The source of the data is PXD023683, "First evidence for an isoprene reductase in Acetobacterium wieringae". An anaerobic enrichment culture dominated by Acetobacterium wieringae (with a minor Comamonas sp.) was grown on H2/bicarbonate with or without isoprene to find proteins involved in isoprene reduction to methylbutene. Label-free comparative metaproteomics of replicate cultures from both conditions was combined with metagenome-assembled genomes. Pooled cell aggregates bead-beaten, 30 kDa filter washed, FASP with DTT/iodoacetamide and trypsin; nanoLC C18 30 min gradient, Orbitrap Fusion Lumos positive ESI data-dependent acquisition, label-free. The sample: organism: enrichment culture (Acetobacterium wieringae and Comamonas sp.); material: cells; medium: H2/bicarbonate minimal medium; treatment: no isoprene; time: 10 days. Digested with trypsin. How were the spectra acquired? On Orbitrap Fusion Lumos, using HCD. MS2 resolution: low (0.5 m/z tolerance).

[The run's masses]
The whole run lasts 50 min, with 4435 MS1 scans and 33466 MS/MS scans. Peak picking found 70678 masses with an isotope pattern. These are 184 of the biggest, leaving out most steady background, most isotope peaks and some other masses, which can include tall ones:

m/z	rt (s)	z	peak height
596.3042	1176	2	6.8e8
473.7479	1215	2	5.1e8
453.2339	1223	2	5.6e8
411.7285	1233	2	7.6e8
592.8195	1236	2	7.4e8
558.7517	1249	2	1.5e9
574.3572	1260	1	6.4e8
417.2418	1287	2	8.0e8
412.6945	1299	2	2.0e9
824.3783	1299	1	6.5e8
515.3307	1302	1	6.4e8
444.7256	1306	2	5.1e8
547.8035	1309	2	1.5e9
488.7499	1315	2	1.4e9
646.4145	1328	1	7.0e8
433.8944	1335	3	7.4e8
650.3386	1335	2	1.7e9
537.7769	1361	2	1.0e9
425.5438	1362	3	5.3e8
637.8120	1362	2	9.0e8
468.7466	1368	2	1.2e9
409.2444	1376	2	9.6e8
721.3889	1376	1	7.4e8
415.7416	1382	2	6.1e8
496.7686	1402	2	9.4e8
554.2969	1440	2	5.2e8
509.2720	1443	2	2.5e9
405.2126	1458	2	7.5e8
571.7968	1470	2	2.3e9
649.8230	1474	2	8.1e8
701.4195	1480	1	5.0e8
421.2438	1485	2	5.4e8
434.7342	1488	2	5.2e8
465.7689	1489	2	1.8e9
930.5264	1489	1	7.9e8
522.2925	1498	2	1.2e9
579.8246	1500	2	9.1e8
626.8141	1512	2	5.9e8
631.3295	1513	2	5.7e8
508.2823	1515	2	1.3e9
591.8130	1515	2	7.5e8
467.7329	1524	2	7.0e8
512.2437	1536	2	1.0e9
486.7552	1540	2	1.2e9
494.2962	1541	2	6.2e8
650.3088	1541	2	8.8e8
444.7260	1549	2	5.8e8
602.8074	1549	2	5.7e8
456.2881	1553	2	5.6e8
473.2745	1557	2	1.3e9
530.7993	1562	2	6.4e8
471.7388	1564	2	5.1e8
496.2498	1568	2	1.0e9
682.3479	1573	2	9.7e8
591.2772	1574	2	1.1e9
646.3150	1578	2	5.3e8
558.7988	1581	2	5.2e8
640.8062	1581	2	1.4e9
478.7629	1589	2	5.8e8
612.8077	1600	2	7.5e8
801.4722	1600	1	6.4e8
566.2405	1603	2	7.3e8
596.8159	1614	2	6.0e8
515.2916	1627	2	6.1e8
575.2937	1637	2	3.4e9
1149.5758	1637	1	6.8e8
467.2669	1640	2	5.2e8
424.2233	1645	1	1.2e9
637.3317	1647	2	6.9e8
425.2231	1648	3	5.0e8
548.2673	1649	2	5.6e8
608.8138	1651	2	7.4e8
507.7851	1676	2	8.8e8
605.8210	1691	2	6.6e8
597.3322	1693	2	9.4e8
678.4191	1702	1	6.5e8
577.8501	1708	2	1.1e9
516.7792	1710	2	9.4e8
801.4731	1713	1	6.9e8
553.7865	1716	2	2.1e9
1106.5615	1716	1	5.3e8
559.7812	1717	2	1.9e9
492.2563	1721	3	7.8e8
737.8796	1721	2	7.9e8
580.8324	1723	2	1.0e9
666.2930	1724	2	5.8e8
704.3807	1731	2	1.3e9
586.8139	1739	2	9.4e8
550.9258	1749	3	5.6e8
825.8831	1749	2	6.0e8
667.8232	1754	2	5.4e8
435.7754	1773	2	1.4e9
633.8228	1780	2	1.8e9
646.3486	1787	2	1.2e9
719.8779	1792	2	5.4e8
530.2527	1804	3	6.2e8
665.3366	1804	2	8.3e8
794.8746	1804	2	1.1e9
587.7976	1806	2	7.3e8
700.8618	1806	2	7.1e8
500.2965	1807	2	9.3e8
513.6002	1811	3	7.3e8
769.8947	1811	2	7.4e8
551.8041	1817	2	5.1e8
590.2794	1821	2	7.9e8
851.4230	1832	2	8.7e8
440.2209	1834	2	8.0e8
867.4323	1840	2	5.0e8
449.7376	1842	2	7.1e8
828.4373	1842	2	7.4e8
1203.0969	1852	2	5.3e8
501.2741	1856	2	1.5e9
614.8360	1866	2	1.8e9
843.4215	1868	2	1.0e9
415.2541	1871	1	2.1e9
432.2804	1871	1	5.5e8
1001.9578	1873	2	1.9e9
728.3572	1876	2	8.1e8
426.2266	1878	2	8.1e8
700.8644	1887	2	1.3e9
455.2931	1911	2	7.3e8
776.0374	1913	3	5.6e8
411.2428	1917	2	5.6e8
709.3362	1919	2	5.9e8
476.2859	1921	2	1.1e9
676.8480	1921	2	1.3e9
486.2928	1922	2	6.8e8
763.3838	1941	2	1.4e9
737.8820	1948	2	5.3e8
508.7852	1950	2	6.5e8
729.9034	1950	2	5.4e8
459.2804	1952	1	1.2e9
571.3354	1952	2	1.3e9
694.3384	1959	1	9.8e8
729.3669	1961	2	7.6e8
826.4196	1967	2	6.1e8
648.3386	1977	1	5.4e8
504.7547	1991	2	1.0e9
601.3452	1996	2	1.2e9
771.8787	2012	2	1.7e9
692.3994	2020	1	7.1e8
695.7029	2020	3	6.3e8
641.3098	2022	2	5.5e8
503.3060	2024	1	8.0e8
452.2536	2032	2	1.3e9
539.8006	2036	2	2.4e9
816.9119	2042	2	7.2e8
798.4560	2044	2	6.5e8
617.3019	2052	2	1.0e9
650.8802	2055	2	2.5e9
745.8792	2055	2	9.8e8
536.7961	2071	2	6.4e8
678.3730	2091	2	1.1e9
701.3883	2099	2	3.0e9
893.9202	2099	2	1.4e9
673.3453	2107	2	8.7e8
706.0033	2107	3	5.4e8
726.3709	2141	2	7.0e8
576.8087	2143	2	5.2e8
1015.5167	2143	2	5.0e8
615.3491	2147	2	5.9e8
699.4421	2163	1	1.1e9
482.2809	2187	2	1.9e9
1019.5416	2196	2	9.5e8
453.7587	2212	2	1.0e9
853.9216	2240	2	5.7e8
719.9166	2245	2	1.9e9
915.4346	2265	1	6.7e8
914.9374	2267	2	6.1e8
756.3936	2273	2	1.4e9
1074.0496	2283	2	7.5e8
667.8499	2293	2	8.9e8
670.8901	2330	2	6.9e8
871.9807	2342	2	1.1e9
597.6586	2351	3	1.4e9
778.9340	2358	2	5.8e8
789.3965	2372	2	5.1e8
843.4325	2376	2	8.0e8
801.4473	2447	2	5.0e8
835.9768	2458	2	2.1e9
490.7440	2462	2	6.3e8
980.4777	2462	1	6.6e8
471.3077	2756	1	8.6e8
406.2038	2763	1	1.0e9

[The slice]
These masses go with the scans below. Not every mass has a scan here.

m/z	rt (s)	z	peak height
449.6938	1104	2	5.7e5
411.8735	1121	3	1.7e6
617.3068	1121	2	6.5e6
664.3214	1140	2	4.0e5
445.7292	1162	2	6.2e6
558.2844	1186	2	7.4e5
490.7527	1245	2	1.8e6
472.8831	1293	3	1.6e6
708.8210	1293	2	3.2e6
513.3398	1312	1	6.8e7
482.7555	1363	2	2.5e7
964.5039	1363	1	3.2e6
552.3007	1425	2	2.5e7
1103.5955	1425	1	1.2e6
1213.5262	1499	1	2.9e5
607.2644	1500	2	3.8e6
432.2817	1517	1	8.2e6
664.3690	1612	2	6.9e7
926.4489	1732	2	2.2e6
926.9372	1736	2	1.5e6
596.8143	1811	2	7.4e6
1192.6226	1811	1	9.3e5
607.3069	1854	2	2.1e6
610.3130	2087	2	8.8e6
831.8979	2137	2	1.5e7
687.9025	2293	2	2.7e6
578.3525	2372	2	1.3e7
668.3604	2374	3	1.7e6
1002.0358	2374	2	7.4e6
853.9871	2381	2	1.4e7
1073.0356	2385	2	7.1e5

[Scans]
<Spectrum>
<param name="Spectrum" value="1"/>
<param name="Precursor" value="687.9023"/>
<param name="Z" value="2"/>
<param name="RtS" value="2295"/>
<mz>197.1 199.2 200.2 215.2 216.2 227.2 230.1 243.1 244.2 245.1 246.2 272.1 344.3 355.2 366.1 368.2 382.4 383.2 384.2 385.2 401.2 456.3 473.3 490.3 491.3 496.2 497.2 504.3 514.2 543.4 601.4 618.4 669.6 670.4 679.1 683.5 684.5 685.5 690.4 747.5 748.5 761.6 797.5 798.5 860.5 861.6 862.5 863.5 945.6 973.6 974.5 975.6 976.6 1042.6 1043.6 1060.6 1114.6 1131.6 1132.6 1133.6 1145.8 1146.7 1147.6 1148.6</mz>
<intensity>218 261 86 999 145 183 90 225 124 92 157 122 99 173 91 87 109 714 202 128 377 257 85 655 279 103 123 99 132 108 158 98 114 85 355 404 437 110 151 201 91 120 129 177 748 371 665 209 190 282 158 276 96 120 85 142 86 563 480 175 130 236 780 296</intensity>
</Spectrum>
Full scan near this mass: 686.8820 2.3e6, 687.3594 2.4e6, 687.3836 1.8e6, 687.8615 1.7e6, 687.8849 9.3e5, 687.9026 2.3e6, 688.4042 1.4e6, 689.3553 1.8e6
Marked peaks: y2 +VK = 246.2 | y4 +PI = 456.3 | y5 +S = 543.4 | y6 +F = 690.4 | y7 +A = 761.6 | y8 +T = 862.5 | y9 +I = 975.6 | y11 +GL = 1145.8 | b2 +QT = 230.1 | b4-NH3 = 383.2 | b5-NH3 = 496.2 | parent-H2O^2 = 679.1 | b4-NH3 isotope = 384.2 | y8 isotope = 863.5 | y9 isotope = 976.6
Top candidate: QTGLITAFSPIVK (confidence 99%)

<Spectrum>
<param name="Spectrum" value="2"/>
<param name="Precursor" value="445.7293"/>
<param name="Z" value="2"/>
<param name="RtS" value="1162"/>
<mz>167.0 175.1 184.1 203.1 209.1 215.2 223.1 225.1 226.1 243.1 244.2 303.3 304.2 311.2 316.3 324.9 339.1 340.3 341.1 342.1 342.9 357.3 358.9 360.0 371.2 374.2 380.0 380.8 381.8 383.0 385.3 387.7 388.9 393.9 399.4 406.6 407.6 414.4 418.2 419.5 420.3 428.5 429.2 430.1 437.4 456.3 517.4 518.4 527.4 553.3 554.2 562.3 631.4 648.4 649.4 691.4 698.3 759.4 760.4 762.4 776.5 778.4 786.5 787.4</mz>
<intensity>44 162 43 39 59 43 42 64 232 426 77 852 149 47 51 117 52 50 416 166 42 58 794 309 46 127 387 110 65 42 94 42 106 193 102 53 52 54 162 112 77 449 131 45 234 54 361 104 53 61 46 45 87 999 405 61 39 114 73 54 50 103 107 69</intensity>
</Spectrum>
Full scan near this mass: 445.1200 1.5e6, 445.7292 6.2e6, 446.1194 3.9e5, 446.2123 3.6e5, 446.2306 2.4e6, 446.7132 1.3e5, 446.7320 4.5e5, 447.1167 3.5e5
Marked peaks: y1 +R = 175.1 | y2 +K = 303.3 | y3 +D = 418.2 | y4 +V = 517.4 | y5 +M = 648.4 | y5^2 = 324.9 | y6 +Q = 776.5 | y6^2 = 388.9 | b2 +NQ = 243.1 | b3 +M = 374.2 | b6^2 +VDK = 358.9 | y5-NH3 = 631.4 | y6-NH3 = 759.4 | b2-H2O = 225.1 | b2-NH3 = 226.1 | b3-NH3 = 357.3 | b4-NH3 = 456.3 | b6-H2O = 698.3 | a2 = 215.2 | y4 isotope = 518.4 | y5 isotope = 649.4
Top candidate: NQMVDKR (confidence 95%)

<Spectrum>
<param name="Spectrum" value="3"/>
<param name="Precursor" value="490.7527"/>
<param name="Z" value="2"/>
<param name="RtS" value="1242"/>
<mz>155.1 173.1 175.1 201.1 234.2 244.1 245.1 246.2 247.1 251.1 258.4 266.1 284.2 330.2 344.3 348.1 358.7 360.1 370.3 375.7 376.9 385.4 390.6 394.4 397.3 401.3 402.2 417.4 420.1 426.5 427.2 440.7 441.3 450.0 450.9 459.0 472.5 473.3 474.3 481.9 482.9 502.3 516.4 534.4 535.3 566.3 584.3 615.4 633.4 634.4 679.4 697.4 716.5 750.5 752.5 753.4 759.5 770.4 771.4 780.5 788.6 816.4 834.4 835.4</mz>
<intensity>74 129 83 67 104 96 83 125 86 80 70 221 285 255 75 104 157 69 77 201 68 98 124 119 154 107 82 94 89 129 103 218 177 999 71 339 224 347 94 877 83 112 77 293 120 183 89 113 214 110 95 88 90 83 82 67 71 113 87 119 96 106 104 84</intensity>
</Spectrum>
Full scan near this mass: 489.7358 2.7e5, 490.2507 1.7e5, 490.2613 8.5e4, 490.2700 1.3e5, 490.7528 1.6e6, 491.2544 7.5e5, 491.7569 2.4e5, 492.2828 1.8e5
Marked peaks: y2 +HK = 284.2 | y3 +I = 397.3 | y4 +H = 534.4 | y5 +V = 633.4 | y6 +M[Oxidation] = 780.5 | y7^2 +A = 426.5 | b2 +EA = 201.1 | b3 +M[Oxidation] = 348.1 | b5 +VH = 584.3 | b6 +I = 697.4 | b7 +H = 834.4 | y4-H2O = 516.4 | b3-H2O = 330.2 | b5-H2O = 566.3 | b6-H2O = 679.4 | b7-H2O = 816.4 | a2 = 173.1 | parent-H2O^2 = 481.9 | y4 isotope = 535.3 | y5 isotope = 634.4
Top candidate: EAM[Oxidation]VHIHK (confidence 99%)

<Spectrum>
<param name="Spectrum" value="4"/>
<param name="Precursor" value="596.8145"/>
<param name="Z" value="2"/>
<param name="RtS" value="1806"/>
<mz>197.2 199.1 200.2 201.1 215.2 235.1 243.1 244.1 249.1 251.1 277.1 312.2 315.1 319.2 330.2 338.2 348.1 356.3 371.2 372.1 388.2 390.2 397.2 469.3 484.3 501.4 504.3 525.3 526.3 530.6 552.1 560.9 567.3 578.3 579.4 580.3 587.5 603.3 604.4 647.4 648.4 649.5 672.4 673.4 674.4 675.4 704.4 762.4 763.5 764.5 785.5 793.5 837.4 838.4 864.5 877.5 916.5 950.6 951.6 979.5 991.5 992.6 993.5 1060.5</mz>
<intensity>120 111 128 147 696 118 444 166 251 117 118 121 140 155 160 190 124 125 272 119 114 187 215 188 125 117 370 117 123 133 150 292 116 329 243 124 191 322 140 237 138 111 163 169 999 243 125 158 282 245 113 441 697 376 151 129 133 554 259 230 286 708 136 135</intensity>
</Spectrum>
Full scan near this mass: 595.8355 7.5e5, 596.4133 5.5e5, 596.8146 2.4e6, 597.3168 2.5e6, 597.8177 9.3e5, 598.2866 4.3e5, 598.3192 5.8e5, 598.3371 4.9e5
Marked peaks: y3 +GDK = 319.2 | y4 +A = 390.2 | y5 +N = 504.3 | y6 +V = 603.3 | y7 +A = 674.4 | y8 +Y = 837.4 | y9 +L = 950.6 | b2 +EI = 243.1 | b3 +L = 356.3 | b4-H2O = 501.4 | b7-H2O = 785.5 | a2 = 215.2 | y6 isotope = 604.4 | y7 isotope = 675.4 | y8 isotope = 838.4 | y9 isotope = 951.6
Top candidate: EILYAVNAGDK (confidence 98%)

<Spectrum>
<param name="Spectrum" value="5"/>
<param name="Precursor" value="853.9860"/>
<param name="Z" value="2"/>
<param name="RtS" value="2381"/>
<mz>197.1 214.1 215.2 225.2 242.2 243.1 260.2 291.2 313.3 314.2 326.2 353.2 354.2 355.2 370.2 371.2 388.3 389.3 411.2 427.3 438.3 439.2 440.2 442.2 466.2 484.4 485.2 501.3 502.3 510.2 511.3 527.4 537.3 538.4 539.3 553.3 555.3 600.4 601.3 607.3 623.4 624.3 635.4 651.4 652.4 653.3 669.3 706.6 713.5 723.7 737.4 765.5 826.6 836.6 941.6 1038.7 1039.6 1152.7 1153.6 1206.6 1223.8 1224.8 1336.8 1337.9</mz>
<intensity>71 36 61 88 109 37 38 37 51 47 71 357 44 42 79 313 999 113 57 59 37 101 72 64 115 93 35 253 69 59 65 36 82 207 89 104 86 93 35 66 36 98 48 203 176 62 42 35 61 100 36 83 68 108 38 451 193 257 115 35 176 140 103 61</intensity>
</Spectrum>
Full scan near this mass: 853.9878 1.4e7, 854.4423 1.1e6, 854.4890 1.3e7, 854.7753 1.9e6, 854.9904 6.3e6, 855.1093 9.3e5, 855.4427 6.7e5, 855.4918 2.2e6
Marked peaks: y3 +GSK = 291.2 | y4 +P = 388.3 | y5 +I = 501.3 | y6 +V = 600.4 | y7 +L = 713.5 | y8 +L = 826.6 | y9 +D = 941.6 | y10 +P = 1038.7 | y11 +N = 1152.7 | y12 +A = 1223.8 | y13 +L = 1336.8 | b2 +EL = 243.1 | b3 +Q = 371.2 | b4 +L = 484.4 | b5 +A = 555.3 | b6 +N = 669.3 | y4-H2O = 370.2 | b2-H2O = 225.2 | b3-H2O = 353.2 | b4-H2O = 466.2 | b5-H2O = 537.3 | b5-NH3 = 538.4 | b6-H2O = 651.4 | a2 = 215.2 | a5 = 527.4 | y4 isotope = 389.3 | b4 isotope = 485.2 | y5 isotope = 502.3 | b5-NH3 isotope = 539.3 | y6 isotope = 601.3 | y10 isotope = 1039.6 | y11 isotope = 1153.6 | y12 isotope = 1224.8 | y13 isotope = 1337.9
Top candidate: ELQLANPDLLVIPGSK (confidence 99%)

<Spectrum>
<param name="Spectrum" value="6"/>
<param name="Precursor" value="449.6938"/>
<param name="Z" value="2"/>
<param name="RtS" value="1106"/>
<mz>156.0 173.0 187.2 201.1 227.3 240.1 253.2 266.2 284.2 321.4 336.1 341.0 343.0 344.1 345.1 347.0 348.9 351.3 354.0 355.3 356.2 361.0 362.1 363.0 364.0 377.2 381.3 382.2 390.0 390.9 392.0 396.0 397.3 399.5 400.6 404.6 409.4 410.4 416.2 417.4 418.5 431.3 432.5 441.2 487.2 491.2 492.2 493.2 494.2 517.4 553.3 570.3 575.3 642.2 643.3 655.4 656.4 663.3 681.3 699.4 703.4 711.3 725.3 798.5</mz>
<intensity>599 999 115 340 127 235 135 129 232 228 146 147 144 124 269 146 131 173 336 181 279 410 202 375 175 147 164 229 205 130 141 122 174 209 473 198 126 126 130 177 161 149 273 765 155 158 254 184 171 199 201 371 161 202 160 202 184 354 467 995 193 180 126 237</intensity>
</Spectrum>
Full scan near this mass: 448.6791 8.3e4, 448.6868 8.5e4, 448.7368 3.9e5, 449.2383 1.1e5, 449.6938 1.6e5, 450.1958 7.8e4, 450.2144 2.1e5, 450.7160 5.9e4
Marked peaks: no ion series assigned
Top candidate: unidentified

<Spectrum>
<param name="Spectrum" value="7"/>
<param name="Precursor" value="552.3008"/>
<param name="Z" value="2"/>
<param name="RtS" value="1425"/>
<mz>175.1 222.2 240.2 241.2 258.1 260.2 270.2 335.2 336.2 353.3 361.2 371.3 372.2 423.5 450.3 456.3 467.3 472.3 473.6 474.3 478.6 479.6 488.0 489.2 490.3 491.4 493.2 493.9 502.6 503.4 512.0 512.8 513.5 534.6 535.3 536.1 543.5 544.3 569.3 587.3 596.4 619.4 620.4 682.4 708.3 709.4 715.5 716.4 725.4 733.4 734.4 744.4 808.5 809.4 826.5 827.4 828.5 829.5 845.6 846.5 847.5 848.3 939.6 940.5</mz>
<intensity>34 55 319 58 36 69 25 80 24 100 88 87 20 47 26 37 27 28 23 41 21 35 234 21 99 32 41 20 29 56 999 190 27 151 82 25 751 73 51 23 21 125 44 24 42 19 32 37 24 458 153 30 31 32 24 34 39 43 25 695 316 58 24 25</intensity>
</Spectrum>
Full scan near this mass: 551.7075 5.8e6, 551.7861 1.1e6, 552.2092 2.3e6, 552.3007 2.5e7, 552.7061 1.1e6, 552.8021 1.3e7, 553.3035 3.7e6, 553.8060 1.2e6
Marked peaks: y2 +LK = 260.2 | y3 +T = 361.2 | y4 +E = 490.3 | y5 +E = 619.4 | y6 +N = 733.4 | y7 +L = 846.5 | y8^2 +K = 488.0 | b2 +EK = 258.1 | b3 +L = 371.3 | y4-H2O = 472.3 | y6-NH3 = 716.4 | y7-H2O = 828.5 | y7-NH3 = 829.5 | b2-H2O = 240.2 | b3-H2O = 353.3 | b4-H2O = 467.3 | b5-H2O = 596.4 | b6-H2O = 725.4 | b7-H2O = 826.5 | b7-NH3 = 827.4 | b8-H2O = 939.6 | b8-NH3 = 940.5 | parent-H2O^2 = 543.5 | b3 isotope = 372.2 | y4 isotope = 491.4 | y5 isotope = 620.4 | y6 isotope = 734.4 | y7 isotope = 847.5
Top candidate: EKLNEETLK (confidence 99%)

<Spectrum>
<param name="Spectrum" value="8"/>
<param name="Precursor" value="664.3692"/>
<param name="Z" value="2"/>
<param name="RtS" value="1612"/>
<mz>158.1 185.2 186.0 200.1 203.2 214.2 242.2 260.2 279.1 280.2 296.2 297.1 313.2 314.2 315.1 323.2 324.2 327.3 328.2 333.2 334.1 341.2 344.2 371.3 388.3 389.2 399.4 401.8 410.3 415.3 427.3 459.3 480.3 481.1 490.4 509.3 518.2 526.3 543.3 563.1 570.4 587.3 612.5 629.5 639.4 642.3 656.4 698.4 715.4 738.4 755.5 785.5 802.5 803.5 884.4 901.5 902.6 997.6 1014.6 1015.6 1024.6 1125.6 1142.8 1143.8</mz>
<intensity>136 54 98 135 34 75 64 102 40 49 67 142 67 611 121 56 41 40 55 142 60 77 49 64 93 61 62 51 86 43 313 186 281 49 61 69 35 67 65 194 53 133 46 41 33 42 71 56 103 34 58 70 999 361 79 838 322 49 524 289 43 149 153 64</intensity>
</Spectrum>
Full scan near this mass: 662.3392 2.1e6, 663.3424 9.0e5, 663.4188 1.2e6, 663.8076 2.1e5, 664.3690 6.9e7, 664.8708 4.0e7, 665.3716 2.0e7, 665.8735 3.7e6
Marked peaks: y2 +LK = 260.2 | y3 +Q = 388.3 | y4 +A = 459.3 | y5 +Q = 587.3 | y6 +Q = 715.4 | y7 +S = 802.5 | y7^2 = 401.8 | y8 +V = 901.5 | y9 +L = 1014.6 | y10 +Q = 1142.8 | b2 +NA = 186.0 | b3 +Q = 314.2 | b4 +L = 427.3 | b5 +V = 526.3 | y2-H2O = 242.2 | y3-NH3 = 371.3 | y5-NH3 = 570.4 | y6-NH3 = 698.4 | y7-NH3 = 785.5 | y8-NH3 = 884.4 | y9-NH3 = 997.6 | y10-NH3 = 1125.6 | y10-H2O^2 = 563.1 | b3-H2O = 296.2 | b3-NH3 = 297.1 | b4-NH3 = 410.3 | b5-NH3 = 509.3 | a2 = 158.1 | a4 = 399.4 | y7 isotope = 803.5 | y8 isotope = 902.6 | y9 isotope = 1015.6 | y10 isotope = 1143.8
Top candidate: NAQLVSQQAQLK (confidence 99%)

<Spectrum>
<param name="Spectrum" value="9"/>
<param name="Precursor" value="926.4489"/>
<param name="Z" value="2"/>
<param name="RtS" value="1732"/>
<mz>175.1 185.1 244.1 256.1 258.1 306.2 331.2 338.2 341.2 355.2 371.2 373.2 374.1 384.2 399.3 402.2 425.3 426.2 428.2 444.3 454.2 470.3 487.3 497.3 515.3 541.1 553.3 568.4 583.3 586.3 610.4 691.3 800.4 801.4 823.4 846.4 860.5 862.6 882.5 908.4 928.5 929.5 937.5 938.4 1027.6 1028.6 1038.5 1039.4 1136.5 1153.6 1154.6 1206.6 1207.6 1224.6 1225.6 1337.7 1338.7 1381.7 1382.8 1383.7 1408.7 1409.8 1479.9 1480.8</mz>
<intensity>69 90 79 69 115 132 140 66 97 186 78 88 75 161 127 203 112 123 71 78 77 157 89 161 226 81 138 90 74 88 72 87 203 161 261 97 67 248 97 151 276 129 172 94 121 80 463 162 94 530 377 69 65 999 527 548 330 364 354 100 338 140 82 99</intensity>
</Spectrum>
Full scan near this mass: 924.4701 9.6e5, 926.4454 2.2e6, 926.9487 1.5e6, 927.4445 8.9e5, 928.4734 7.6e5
Marked peaks: y1 +R = 175.1 | y2 +Y = 338.2 | y3 +S = 425.3 | y4 +Q = 553.3 | y7 +GNV = 823.4 | y8 +N = 937.5 | y9 +T = 1038.5 | y10 +D = 1153.6 | y11 +A = 1224.6 | y12 +L = 1337.7 | y13 +A = 1408.7 | y14 +A = 1479.9 | b3 +LSG = 258.1 | b4 +D = 373.2 | b5 +A = 444.3 | b6 +A = 515.3 | y10-NH3 = 1136.5 | y10-H2O^2 = 568.4 | y11-H2O = 1206.6 | b4-H2O = 355.2 | b5-H2O = 426.2 | b6-H2O = 497.3 | b7-H2O = 610.4 | a6 = 487.3 | y8 isotope = 938.4 | y9 isotope = 1039.4 | y10 isotope = 1154.6 | y11 isotope = 1225.6 | y12 isotope = 1338.7 | y13 isotope = 1409.8
Top candidate: LSGDAALADTNGNVQSYR (confidence 99%)

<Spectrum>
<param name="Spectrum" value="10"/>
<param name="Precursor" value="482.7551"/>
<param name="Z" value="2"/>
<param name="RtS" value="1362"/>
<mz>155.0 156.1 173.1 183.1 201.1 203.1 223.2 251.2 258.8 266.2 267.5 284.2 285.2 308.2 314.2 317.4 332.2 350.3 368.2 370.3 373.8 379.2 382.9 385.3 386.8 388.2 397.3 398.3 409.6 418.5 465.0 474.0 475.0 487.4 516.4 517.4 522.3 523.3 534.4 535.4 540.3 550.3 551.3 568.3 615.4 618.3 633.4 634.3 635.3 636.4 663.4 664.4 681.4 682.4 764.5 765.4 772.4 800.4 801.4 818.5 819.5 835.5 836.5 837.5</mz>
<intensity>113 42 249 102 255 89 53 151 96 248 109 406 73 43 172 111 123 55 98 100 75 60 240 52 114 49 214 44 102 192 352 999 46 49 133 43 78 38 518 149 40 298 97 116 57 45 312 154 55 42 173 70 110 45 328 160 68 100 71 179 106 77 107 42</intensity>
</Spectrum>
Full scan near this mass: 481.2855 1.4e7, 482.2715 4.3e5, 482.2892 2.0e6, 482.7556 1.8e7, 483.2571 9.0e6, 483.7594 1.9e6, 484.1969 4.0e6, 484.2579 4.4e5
Compared with scan 3, the neutral mass is about 16.00 Da lighter. Shared peaks include scan 3's b2, y2, y3, y4 and y5. Shifted by that mass, divided by the ion's charge: that scan's b3 to 332.2, b5 to 568.3, b6 to 681.4, y6 to 764.5, y7^2 to 418.5.
Marked peaks: y2 +HK = 284.2 | y3 +I = 397.3 | y4 +H = 534.4 | y5 +V = 633.4 | y5^2 = 317.4 | y6 +M = 764.5 | y6^2 = 382.9 | y7 +A = 835.5 | y7^2 = 418.5 | b2 +EA = 201.1 | b3 +M = 332.2 | b5 +VH = 568.3 | b6 +I = 681.4 | y2-H2O = 266.2 | y3-H2O = 379.2 | y5-H2O = 615.4 | b2-H2O = 183.1 | b3-H2O = 314.2 | b5-H2O = 550.3 | b6-H2O = 663.4 | b7-H2O = 800.4 | a2 = 173.1 | a5 = 540.3 | b7 or y7-NH3 = 818.5 | parent-H2O^2 = 474.0 | y3 isotope = 398.3 | y4 isotope = 535.4 | b5-H2O isotope = 551.3 | y5 isotope = 634.3 | b6-H2O isotope = 664.4 | b6 isotope = 682.4 | y6 isotope = 765.4
Top candidate: EAMVHIHK (confidence 99%)

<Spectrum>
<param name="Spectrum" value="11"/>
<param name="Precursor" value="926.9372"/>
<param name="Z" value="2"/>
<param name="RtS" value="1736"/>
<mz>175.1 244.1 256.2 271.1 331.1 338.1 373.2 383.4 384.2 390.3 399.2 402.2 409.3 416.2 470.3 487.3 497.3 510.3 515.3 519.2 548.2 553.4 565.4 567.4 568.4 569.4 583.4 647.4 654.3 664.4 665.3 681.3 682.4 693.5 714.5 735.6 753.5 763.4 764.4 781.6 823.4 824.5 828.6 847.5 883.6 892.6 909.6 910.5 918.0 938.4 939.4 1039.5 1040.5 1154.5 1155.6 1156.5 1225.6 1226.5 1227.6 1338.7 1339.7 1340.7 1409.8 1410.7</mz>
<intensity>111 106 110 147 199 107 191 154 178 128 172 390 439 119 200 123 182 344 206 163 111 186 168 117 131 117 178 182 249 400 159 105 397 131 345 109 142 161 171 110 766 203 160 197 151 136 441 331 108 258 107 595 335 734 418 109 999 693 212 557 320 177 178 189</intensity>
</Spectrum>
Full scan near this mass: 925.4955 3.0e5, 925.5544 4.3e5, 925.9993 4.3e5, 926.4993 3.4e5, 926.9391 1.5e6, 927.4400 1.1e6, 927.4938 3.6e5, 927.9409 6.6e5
Compared with scan 9, this peptide measures about 0.98 Da heavier. Shared peaks include scan 9's b4, b6, y1, y2, y4 and y7.
Marked peaks: y1 +R = 175.1 | y2 +Y = 338.1 | y4 +QS = 553.4 | y7 +GNV = 823.4 | y8 +N[Deamidated] = 938.4 | y9 +T = 1039.5 | y10 +D = 1154.5 | y11 +A = 1225.6 | y12 +L = 1338.7 | y13 +A = 1409.8 | b4 = 373.2 | b6 +AA = 515.3 | b6-H2O = 497.3 | b8-H2O = 681.3 | b15-H2O = 1410.7 | a5 = 416.2 | a6 = 487.3 | parent-H2O^2 = 918.0 | y7 isotope = 824.5 | y8 isotope = 939.4 | y9 isotope = 1040.5 | y10 isotope = 1155.6 | y11 isotope = 1226.5 | y12 isotope = 1339.7
Top candidate: LSGDAALADTN[Deamidated]GNVQSYR (confidence 95%)

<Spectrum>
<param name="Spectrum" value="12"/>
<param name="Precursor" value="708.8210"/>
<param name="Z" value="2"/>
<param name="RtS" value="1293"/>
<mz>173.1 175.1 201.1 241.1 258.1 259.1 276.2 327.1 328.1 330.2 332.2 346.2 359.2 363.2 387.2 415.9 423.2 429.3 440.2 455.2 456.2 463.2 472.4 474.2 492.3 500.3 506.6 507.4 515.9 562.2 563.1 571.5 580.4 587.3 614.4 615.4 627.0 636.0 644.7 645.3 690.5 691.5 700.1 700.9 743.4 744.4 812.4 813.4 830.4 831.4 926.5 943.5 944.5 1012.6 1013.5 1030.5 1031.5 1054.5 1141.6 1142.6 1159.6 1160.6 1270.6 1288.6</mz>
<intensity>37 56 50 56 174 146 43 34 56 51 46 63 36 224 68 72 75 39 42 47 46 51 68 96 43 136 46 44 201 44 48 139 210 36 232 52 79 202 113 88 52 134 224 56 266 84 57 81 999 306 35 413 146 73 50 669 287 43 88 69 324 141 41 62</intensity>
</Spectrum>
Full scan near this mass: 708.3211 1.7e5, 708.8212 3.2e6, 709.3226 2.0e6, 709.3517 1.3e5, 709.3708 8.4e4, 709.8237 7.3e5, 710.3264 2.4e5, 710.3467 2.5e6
Marked peaks: y1 +R = 175.1 | y2 +T = 276.2 | y3 +S = 363.2 | y4 +H = 500.3 | y5 +N = 614.4 | y6 +E = 743.4 | y7 +S = 830.4 | y7^2 = 415.9 | y8 +L = 943.5 | y8^2 = 472.4 | y9 +S = 1030.5 | y9^2 = 515.9 | y10 +E = 1159.6 | y10^2 = 580.4 | y11 +E = 1288.6 | b3 +GAE = 258.1 | b4 +E = 387.2 | b5 +S = 474.2 | b6 +L = 587.3 | b10 = 1054.5 | y3-NH3 = 346.2 | y7-H2O = 812.4 | y7-NH3 = 813.4 | y8-NH3 = 926.5 | y9-H2O = 1012.6 | y11-H2O = 1270.6 | y11-H2O^2 = 636.0 | a4 = 359.2 | b11^2 or y10-H2O^2 = 571.5 | b11 or y10-H2O = 1141.6 | parent-H2O^2 = 700.1 | y5 isotope = 615.4 | y6 isotope = 744.4 | y7 isotope = 831.4 | y8 isotope = 944.5 | y9 isotope = 1031.5 | y10 isotope = 1160.6
Top candidate: GAEESLSENHSTR (confidence 99%)

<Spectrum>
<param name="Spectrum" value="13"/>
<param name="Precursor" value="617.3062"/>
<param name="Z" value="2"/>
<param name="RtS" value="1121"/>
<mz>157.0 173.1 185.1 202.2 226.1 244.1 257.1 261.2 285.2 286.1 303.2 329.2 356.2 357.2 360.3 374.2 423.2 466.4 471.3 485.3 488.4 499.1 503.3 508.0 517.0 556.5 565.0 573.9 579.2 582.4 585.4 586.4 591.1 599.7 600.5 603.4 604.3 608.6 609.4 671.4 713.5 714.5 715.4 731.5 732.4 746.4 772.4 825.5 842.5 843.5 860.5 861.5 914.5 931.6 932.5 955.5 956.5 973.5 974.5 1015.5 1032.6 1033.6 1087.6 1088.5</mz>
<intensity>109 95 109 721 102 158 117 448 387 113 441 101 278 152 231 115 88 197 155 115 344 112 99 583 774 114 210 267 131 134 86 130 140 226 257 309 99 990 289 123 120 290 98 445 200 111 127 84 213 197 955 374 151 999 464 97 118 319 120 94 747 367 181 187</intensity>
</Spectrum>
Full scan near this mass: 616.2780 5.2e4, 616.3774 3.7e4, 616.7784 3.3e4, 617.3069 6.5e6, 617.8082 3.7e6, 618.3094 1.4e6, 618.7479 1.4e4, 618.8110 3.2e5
Marked peaks: y2 +NK = 261.2 | y3 +V = 360.3 | y4 +K = 488.4 | y5 +D = 603.4 | y6 +Q = 731.5 | y7 +E = 860.5 | y8 +A = 931.6 | y8^2 = 466.4 | y9 +T = 1032.6 | y9^2 = 517.0 | y10^2 +N = 573.9 | b2 +SN = 202.2 | b3 +T = 303.2 | b4 +A = 374.2 | b5 +E = 503.3 | b7 +QD = 746.4 | b9 +KV = 973.5 | b10 +N = 1087.6 | y2-NH3 = 244.1 | y4-NH3 = 471.3 | y5-H2O = 585.4 | y5-NH3 = 586.4 | y6-H2O = 713.5 | y6-NH3 = 714.5 | y7-H2O = 842.5 | y8-NH3 = 914.5 | y9-NH3 = 1015.5 | b2-NH3 = 185.1 | b3-H2O = 285.2 | b4-H2O = 356.2 | b5-H2O = 485.3 | b9-H2O = 955.5 | b9-NH3 = 956.5 | parent-H2O^2 = 608.6 | y5 isotope = 604.3 | y6-NH3 isotope = 715.4 | y6 isotope = 732.4 | y7 isotope = 861.5 | y8 isotope = 932.5 | b9 isotope = 974.5 | y9 isotope = 1033.6
Top candidate: SNTAEQDKVNK (confidence 99%)

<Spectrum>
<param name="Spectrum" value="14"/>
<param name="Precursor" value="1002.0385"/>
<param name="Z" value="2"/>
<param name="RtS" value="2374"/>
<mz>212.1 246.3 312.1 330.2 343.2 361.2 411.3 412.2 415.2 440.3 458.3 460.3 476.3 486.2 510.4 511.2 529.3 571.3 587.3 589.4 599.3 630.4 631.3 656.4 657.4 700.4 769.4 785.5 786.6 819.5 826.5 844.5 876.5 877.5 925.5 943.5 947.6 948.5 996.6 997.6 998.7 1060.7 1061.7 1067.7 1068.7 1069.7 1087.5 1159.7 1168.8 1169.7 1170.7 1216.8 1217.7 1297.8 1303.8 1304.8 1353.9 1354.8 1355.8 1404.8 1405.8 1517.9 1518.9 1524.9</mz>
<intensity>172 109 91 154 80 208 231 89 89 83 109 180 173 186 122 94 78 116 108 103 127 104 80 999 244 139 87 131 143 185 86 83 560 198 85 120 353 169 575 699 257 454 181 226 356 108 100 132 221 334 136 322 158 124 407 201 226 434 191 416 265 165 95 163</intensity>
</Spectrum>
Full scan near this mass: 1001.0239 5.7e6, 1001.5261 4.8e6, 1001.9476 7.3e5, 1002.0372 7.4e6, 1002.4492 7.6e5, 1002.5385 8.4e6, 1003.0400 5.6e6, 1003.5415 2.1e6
Marked peaks: y2 +VK = 246.3 | y3 +D = 361.2 | y4 +V = 460.3 | y6 +PV = 656.4 | y7 +Y = 819.5 | y8 +G = 876.5 | y9 +A = 947.6 | y10 +L = 1060.7 | y11 +V = 1159.7 | y12 +G = 1216.8 | y13 +S = 1303.8 | y14 +T = 1404.8 | y15 +L = 1517.9 | b4 = 415.2 | b5 +A = 486.2 | b6 +L = 599.3 | b7 +T = 700.4 | b9 +SG = 844.5 | b10 +V = 943.5 | y3-H2O = 343.2 | b8-H2O = 769.4 | b9-H2O = 826.5 | b10-H2O = 925.5 | a5 = 458.3 | a6 = 571.3 | y6 isotope = 657.4 | y8 isotope = 877.5 | y9 isotope = 948.5 | y10 isotope = 1061.7 | y12 isotope = 1217.7 | y13 isotope = 1304.8 | y14 isotope = 1405.8 | y15 isotope = 1518.9
Top candidate: GVEEALTSGVLAGYPVVDVK (confidence 99%)

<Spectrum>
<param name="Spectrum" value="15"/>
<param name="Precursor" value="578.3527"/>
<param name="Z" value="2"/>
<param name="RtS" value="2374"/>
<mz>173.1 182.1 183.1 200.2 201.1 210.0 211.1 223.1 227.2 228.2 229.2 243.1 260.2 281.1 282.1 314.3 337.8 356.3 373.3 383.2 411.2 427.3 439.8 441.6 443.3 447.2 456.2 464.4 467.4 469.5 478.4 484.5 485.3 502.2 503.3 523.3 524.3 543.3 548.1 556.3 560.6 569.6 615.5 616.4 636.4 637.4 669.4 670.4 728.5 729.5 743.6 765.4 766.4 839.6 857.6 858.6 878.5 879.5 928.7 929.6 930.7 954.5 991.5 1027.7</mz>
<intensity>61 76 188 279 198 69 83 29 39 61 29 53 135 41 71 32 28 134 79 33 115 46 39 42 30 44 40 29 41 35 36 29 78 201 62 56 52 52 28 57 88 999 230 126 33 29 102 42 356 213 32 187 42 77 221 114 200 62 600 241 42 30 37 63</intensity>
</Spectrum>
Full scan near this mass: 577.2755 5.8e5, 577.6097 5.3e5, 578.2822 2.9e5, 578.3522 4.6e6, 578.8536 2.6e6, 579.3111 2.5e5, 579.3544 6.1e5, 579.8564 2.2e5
Marked peaks: y2 +IK = 260.2 | y3 +L = 373.3 | y4 +E = 502.2 | y5 +I = 615.5 | y6 +L = 728.5 | y7 +E = 857.6 | y8 +A = 928.7 | y9 +V = 1027.7 | b2 +QV = 228.2 | y2-NH3 = 243.1 | y3-NH3 = 356.3 | y4-H2O = 484.5 | y4-NH3 = 485.3 | y7-H2O = 839.6 | b2-NH3 = 211.1 | b4-NH3 = 411.2 | b5-H2O = 523.3 | b6-H2O = 636.4 | b7-H2O = 765.4 | b8-H2O = 878.5 | a2 = 200.2 | parent-H2O^2 = 569.6 | y4 isotope = 503.3 | y6 isotope = 729.5 | y7 isotope = 858.6 | y8 isotope = 929.6
Top candidate: QVAELIELIK (confidence 99%)

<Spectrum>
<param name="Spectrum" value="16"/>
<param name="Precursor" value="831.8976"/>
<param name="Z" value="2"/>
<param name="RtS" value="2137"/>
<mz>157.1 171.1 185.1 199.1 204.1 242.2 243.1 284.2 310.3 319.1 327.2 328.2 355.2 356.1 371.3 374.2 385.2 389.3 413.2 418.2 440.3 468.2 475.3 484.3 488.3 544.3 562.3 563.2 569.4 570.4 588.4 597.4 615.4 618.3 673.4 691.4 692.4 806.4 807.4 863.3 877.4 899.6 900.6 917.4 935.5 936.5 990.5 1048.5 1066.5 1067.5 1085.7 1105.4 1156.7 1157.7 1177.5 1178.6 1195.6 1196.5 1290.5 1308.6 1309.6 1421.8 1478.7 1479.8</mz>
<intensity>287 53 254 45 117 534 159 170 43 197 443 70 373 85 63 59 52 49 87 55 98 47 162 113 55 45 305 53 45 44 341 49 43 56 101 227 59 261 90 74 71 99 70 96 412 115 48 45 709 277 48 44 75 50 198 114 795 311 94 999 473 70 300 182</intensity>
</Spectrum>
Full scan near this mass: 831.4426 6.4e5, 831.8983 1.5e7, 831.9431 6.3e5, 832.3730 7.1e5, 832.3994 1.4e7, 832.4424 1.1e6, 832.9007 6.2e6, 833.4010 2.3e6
Marked peaks: y2 +GK = 204.1 | y3 +D = 319.1 | y4 +V = 418.2 | y5 +G = 475.3 | y6 +S = 562.3 | y7 +E = 691.4 | y8 +D = 806.4 | y9 +E = 935.5 | y10 +M = 1066.5 | y11 +E = 1195.6 | y12 +L = 1308.6 | y13 +I = 1421.8 | y14 +G = 1478.7 | b2 +AI = 185.1 | b3 +G = 242.2 | b4 +I = 355.2 | b6 +LE = 597.4 | y6-H2O = 544.3 | y7-H2O = 673.4 | y9-H2O = 917.4 | y10-H2O = 1048.5 | y11-H2O = 1177.5 | y12-H2O = 1290.5 | a2 = 157.1 | a4 = 327.2 | a5 = 440.3 | a6 = 569.4 | b4 isotope = 356.1 | y6 isotope = 563.2 | y7 isotope = 692.4 | y8 isotope = 807.4 | y9 isotope = 936.5 | y10 isotope = 1067.5 | y11-H2O isotope = 1178.6 | y11 isotope = 1196.5 | y12 isotope = 1309.6 | y14 isotope = 1479.8
Top candidate: AIGILEMEDESGVDGK (confidence 99%)

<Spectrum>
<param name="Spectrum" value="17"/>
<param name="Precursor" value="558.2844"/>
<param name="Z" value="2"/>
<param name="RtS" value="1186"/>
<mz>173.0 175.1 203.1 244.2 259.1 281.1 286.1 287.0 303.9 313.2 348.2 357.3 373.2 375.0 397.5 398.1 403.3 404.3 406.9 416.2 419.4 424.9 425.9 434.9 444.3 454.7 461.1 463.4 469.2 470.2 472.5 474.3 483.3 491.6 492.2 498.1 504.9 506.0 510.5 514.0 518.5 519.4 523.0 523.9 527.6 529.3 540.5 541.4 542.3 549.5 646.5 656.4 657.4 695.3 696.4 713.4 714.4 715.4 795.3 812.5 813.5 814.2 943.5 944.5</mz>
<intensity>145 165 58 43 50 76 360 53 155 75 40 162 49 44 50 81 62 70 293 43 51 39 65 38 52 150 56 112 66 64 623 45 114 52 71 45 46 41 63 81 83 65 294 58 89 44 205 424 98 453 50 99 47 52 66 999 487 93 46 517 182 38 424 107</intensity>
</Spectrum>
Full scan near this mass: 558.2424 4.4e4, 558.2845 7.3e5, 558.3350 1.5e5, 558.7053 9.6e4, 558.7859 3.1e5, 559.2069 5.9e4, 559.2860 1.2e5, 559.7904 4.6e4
Marked peaks: y1 +R = 175.1 | y3 +TK = 404.3 | y4 +H = 541.4 | y5 +D = 656.4 | y6 +G = 713.4 | y6^2 = 357.3 | y7 +V = 812.5 | y7^2 = 406.9 | y8 +M = 943.5 | y8^2 = 472.5 | y9^2 +T = 523.0 | b4 = 403.3 | y6-NH3 = 696.4 | y9-H2O^2 = 514.0 | b3-H2O = 286.1 | parent-H2O^2 = 549.5 | y4 isotope = 542.3 | y5 isotope = 657.4 | y6 isotope = 714.4 | y7 isotope = 813.5 | y8 isotope = 944.5
Top candidate: ATMVGDHTKR (confidence 99%)

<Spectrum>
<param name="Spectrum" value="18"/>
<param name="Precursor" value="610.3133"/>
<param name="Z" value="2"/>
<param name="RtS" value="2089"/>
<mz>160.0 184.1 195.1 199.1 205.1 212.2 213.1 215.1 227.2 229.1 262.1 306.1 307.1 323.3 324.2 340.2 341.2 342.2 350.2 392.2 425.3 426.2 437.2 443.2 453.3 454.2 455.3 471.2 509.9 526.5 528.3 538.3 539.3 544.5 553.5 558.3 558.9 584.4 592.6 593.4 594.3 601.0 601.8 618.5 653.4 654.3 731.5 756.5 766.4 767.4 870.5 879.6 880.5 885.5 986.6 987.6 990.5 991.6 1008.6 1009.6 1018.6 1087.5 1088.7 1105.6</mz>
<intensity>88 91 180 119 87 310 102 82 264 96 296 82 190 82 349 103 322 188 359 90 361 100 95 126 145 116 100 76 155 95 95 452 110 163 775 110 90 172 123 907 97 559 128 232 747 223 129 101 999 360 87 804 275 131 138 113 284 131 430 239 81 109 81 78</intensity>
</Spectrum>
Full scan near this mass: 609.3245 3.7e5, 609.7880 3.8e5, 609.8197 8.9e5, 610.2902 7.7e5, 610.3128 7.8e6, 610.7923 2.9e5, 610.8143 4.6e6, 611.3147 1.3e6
Marked peaks: y2 +DK = 262.1 | y3 +Y = 425.3 | y4 +L = 538.3 | y5 +D = 653.4 | y6 +L = 766.4 | y7 +I = 879.6 | y8 +E = 1008.6 | y9 +P = 1105.6 | y9^2 = 553.5 | b2 +NP = 212.2 | b3 +E = 341.2 | y8-H2O = 990.5 | b2-NH3 = 195.1 | b3-H2O = 323.3 | b3-NH3 = 324.2 | b4-NH3 = 437.2 | a2 = 184.1 | parent-H2O^2 = 601.0 | y3 isotope = 426.2 | y4 isotope = 539.3 | y5 isotope = 654.3 | y6 isotope = 767.4 | y7 isotope = 880.5 | y8 isotope = 1009.6
Top candidate: NPEILDLYDK (confidence 99%)

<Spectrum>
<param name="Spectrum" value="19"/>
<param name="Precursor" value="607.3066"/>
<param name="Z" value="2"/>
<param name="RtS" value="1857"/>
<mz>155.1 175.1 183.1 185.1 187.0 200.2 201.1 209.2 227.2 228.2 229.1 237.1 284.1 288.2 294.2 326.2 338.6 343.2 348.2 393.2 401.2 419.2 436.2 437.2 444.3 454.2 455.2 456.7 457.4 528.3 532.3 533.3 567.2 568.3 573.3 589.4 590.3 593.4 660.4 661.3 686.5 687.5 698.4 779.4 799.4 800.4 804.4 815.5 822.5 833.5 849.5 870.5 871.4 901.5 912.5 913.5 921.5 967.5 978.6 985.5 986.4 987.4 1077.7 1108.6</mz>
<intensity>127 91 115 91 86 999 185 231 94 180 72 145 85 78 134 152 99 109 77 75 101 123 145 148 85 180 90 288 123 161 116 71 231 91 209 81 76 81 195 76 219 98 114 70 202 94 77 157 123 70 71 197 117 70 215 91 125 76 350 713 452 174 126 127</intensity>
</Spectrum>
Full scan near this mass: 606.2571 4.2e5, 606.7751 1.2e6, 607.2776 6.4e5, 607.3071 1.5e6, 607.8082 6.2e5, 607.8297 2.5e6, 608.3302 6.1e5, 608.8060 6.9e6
Marked peaks: y1 +R = 175.1 | y4 +AVV = 444.3 | y5 +E = 573.3 | y6 +I = 686.5 | y7 +E = 815.5 | y8 +P = 912.5 | b2 +AD = 187.0 | b5 +DPE = 528.3 | b3-H2O = 284.1 | y6 isotope = 687.5 | y8 isotope = 913.5
Top candidate: ADDPEIEAVVR (confidence 90%)

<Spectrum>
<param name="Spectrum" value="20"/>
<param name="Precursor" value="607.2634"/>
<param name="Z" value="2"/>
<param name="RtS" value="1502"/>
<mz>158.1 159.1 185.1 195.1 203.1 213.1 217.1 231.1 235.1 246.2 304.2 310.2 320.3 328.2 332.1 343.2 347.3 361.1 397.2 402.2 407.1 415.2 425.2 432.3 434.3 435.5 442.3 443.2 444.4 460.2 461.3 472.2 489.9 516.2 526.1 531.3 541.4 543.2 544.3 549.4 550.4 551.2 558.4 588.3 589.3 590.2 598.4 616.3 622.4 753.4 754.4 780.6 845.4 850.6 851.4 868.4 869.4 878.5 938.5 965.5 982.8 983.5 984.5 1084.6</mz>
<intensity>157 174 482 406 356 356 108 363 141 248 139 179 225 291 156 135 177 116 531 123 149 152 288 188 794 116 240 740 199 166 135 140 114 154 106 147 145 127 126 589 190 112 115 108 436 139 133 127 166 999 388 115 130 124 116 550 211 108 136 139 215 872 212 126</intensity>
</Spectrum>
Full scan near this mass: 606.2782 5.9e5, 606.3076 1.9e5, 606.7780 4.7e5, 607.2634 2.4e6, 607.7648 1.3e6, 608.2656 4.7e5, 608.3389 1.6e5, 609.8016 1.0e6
Marked peaks: y2 +VK = 246.2 | y3 +T = 347.3 | y4 +S = 434.3 | y5 +N[Deamidated] = 549.4 | y7 +FG = 753.4 | y8 +D = 868.4 | y9 +D = 983.5 | y10 +T = 1084.6 | b2 +ET = 231.1 | y5-H2O = 531.3 | y6-H2O = 588.3 | y6-NH3 = 589.3 | b2-H2O = 213.1 | b3-H2O = 328.2 | b4-H2O = 443.2 | a2 = 203.1 | parent-H2O^2 = 598.4 | y4 isotope = 435.5 | b4-H2O isotope = 444.4 | y5 isotope = 550.4 | y7 isotope = 754.4 | y8 isotope = 869.4 | y9 isotope = 984.5
Top candidate: ETDDFGN[Deamidated]STVK (confidence 98%)

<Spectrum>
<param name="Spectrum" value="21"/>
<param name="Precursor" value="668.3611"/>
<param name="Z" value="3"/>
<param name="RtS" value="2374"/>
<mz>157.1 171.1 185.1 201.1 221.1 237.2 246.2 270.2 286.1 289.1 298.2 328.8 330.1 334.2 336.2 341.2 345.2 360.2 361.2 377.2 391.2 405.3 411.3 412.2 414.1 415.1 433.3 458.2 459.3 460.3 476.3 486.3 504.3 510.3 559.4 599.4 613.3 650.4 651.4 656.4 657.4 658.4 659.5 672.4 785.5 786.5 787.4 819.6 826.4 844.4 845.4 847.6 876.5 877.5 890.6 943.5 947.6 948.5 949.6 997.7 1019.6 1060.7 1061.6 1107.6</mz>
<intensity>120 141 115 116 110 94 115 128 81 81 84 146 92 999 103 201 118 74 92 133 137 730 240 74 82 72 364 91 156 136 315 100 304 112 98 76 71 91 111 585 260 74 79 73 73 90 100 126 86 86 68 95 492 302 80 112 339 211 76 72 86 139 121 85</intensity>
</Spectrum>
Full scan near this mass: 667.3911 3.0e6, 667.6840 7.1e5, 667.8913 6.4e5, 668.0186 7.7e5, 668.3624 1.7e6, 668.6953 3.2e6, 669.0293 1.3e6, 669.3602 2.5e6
Same neutral mass as scan 14, at another charge and at about the same time. The peaks in common include that scan's y2, y3, y4, y6, y7, y8, y9 and y10.
Marked peaks: y2 +VK = 246.2 | y3 +D = 361.2 | y4 +V = 460.3 | y5 +V = 559.4 | y6 +P = 656.4 | y6^2 = 328.8 | y7 +Y = 819.6 | y8 +G = 876.5 | y9 +A = 947.6 | y10 +L = 1060.7 | b2 +GV = 157.1 | b3 +E = 286.1 | b5 +EA = 486.3 | b6 +L = 599.4 | b8 +TS = 787.4 | b9 +G = 844.4 | b10 +V = 943.5 | b9-H2O = 826.4 | a5 = 458.2 | a7 = 672.4 | y6 isotope = 657.4 | y8 isotope = 877.5 | y9 isotope = 948.5
Top candidate: GVEEALTSGVLAGYPVVDVK (confidence 99%)

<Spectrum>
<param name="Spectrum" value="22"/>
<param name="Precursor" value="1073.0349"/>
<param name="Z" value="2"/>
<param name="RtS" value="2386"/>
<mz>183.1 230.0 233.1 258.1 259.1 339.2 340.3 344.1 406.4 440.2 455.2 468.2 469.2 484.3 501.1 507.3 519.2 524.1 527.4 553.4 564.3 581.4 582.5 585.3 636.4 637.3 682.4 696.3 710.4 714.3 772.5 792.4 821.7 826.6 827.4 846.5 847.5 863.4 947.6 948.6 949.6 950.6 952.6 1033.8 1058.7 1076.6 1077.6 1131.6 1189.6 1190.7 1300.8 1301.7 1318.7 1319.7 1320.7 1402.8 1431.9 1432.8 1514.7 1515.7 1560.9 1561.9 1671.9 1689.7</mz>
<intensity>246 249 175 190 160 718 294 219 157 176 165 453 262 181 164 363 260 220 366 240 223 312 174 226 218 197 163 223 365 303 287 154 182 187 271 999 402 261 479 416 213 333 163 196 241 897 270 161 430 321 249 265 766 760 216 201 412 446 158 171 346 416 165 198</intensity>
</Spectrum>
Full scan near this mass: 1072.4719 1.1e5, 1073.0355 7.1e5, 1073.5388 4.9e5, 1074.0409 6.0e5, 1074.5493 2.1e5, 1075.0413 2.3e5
Marked peaks: y4 = 406.4 | y5 +T = 507.3 | y6 +E = 636.4 | y8 +PL = 846.5 | y9 +T = 947.6 | y10 +E = 1076.6 | y11 +I = 1189.6 | y12 +E = 1318.7 | y13 +I = 1431.9 | y14 +E = 1560.9 | b3 +DMP = 344.1 | b5 +LQ = 585.3 | b6 +E = 714.3 | b7 +I = 827.4 | y12-H2O = 1300.8 | y12-NH3 = 1301.7 | y15-NH3 = 1671.9 | b4-NH3 = 440.2 | b6-H2O = 696.3 | y8 isotope = 847.5 | y10 isotope = 1077.6 | y11 isotope = 1190.7 | y12 isotope = 1319.7 | y13 isotope = 1432.8 | y14 isotope = 1561.9
Top candidate: DMPLQEIEIETPLETTTGK (confidence 99%)

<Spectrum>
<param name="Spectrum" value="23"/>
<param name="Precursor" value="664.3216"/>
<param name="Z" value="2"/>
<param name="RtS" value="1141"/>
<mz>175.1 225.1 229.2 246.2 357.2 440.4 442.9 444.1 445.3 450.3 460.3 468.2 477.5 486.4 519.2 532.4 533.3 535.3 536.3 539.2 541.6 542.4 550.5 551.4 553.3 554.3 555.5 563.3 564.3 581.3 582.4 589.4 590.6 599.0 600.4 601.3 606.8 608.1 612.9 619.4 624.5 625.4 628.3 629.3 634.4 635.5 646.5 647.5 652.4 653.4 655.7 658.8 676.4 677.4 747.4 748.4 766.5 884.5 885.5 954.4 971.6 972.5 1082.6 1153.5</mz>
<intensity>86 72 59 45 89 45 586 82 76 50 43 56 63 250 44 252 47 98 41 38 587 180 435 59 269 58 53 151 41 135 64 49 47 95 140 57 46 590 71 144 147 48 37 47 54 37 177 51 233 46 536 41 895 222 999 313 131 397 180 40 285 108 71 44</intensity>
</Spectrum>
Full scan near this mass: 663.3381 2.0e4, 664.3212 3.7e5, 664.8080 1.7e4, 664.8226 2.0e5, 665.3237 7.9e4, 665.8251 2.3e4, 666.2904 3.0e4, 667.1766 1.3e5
Marked peaks: y1 +R = 175.1 | y2 +A = 246.2 | y4 +AQ = 445.3 | y5 +S = 532.4 | y6 +S = 619.4 | y7 +G = 676.4 | y8 +A = 747.4 | y9 +H = 884.5 | y9^2 = 442.9 | y10 +S = 971.6 | y10^2 = 486.4 | y11^2 +Q = 550.5 | y12^2 +D = 608.1 | b3 +IDQ = 357.2 | b5 +SH = 581.3 | b6 +A = 652.4 | b10 = 954.4 | b12 +QA = 1153.5 | y12-H2O^2 = 599.0 | b5-H2O = 563.3 | b6-H2O = 634.4 | a5 = 553.3 | parent-H2O^2 = 655.7 | y5 isotope = 533.3 | b5 isotope = 582.4 | b6 isotope = 653.4 | y7 isotope = 677.4 | y8 isotope = 748.4 | y9 isotope = 885.5 | y10 isotope = 972.5
Top candidate: IDQSHAGSSAQAR (confidence 99%)

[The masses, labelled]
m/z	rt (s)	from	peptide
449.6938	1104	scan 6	no label
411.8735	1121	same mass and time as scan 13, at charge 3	SNTAEQDKVNK
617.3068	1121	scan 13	SNTAEQDKVNK
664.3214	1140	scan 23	IDQSHAGSSAQAR
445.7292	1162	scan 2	NQMVDKR
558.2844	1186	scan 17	ATMVGDHTKR
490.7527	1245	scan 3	EAM[Oxidation]VHIHK
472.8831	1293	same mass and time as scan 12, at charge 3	GAEESLSENHSTR
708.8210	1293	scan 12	GAEESLSENHSTR
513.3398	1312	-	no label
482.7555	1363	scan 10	EAMVHIHK
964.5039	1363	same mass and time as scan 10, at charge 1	EAMVHIHK
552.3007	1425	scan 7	EKLNEETLK
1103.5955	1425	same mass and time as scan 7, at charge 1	EKLNEETLK
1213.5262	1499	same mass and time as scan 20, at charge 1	ETDDFGN[Deamidated]STVK
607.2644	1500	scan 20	ETDDFGN[Deamidated]STVK
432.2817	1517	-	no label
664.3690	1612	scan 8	NAQLVSQQAQLK
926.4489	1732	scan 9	LSGDAALADTNGNVQSYR
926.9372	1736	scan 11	LSGDAALADTN[Deamidated]GNVQSYR
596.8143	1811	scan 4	EILYAVNAGDK
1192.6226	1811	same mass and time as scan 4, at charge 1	EILYAVNAGDK
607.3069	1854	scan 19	ADDPEIEAVVR
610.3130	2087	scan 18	NPEILDLYDK
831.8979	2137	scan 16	AIGILEMEDESGVDGK
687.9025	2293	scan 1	QTGLITAFSPIVK
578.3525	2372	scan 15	QVAELIELIK
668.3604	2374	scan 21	GVEEALTSGVLAGYPVVDVK
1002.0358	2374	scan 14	GVEEALTSGVLAGYPVVDVK
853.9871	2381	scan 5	ELQLANPDLLVIPGSK
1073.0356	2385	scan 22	DMPLQEIEIETPLETTTGK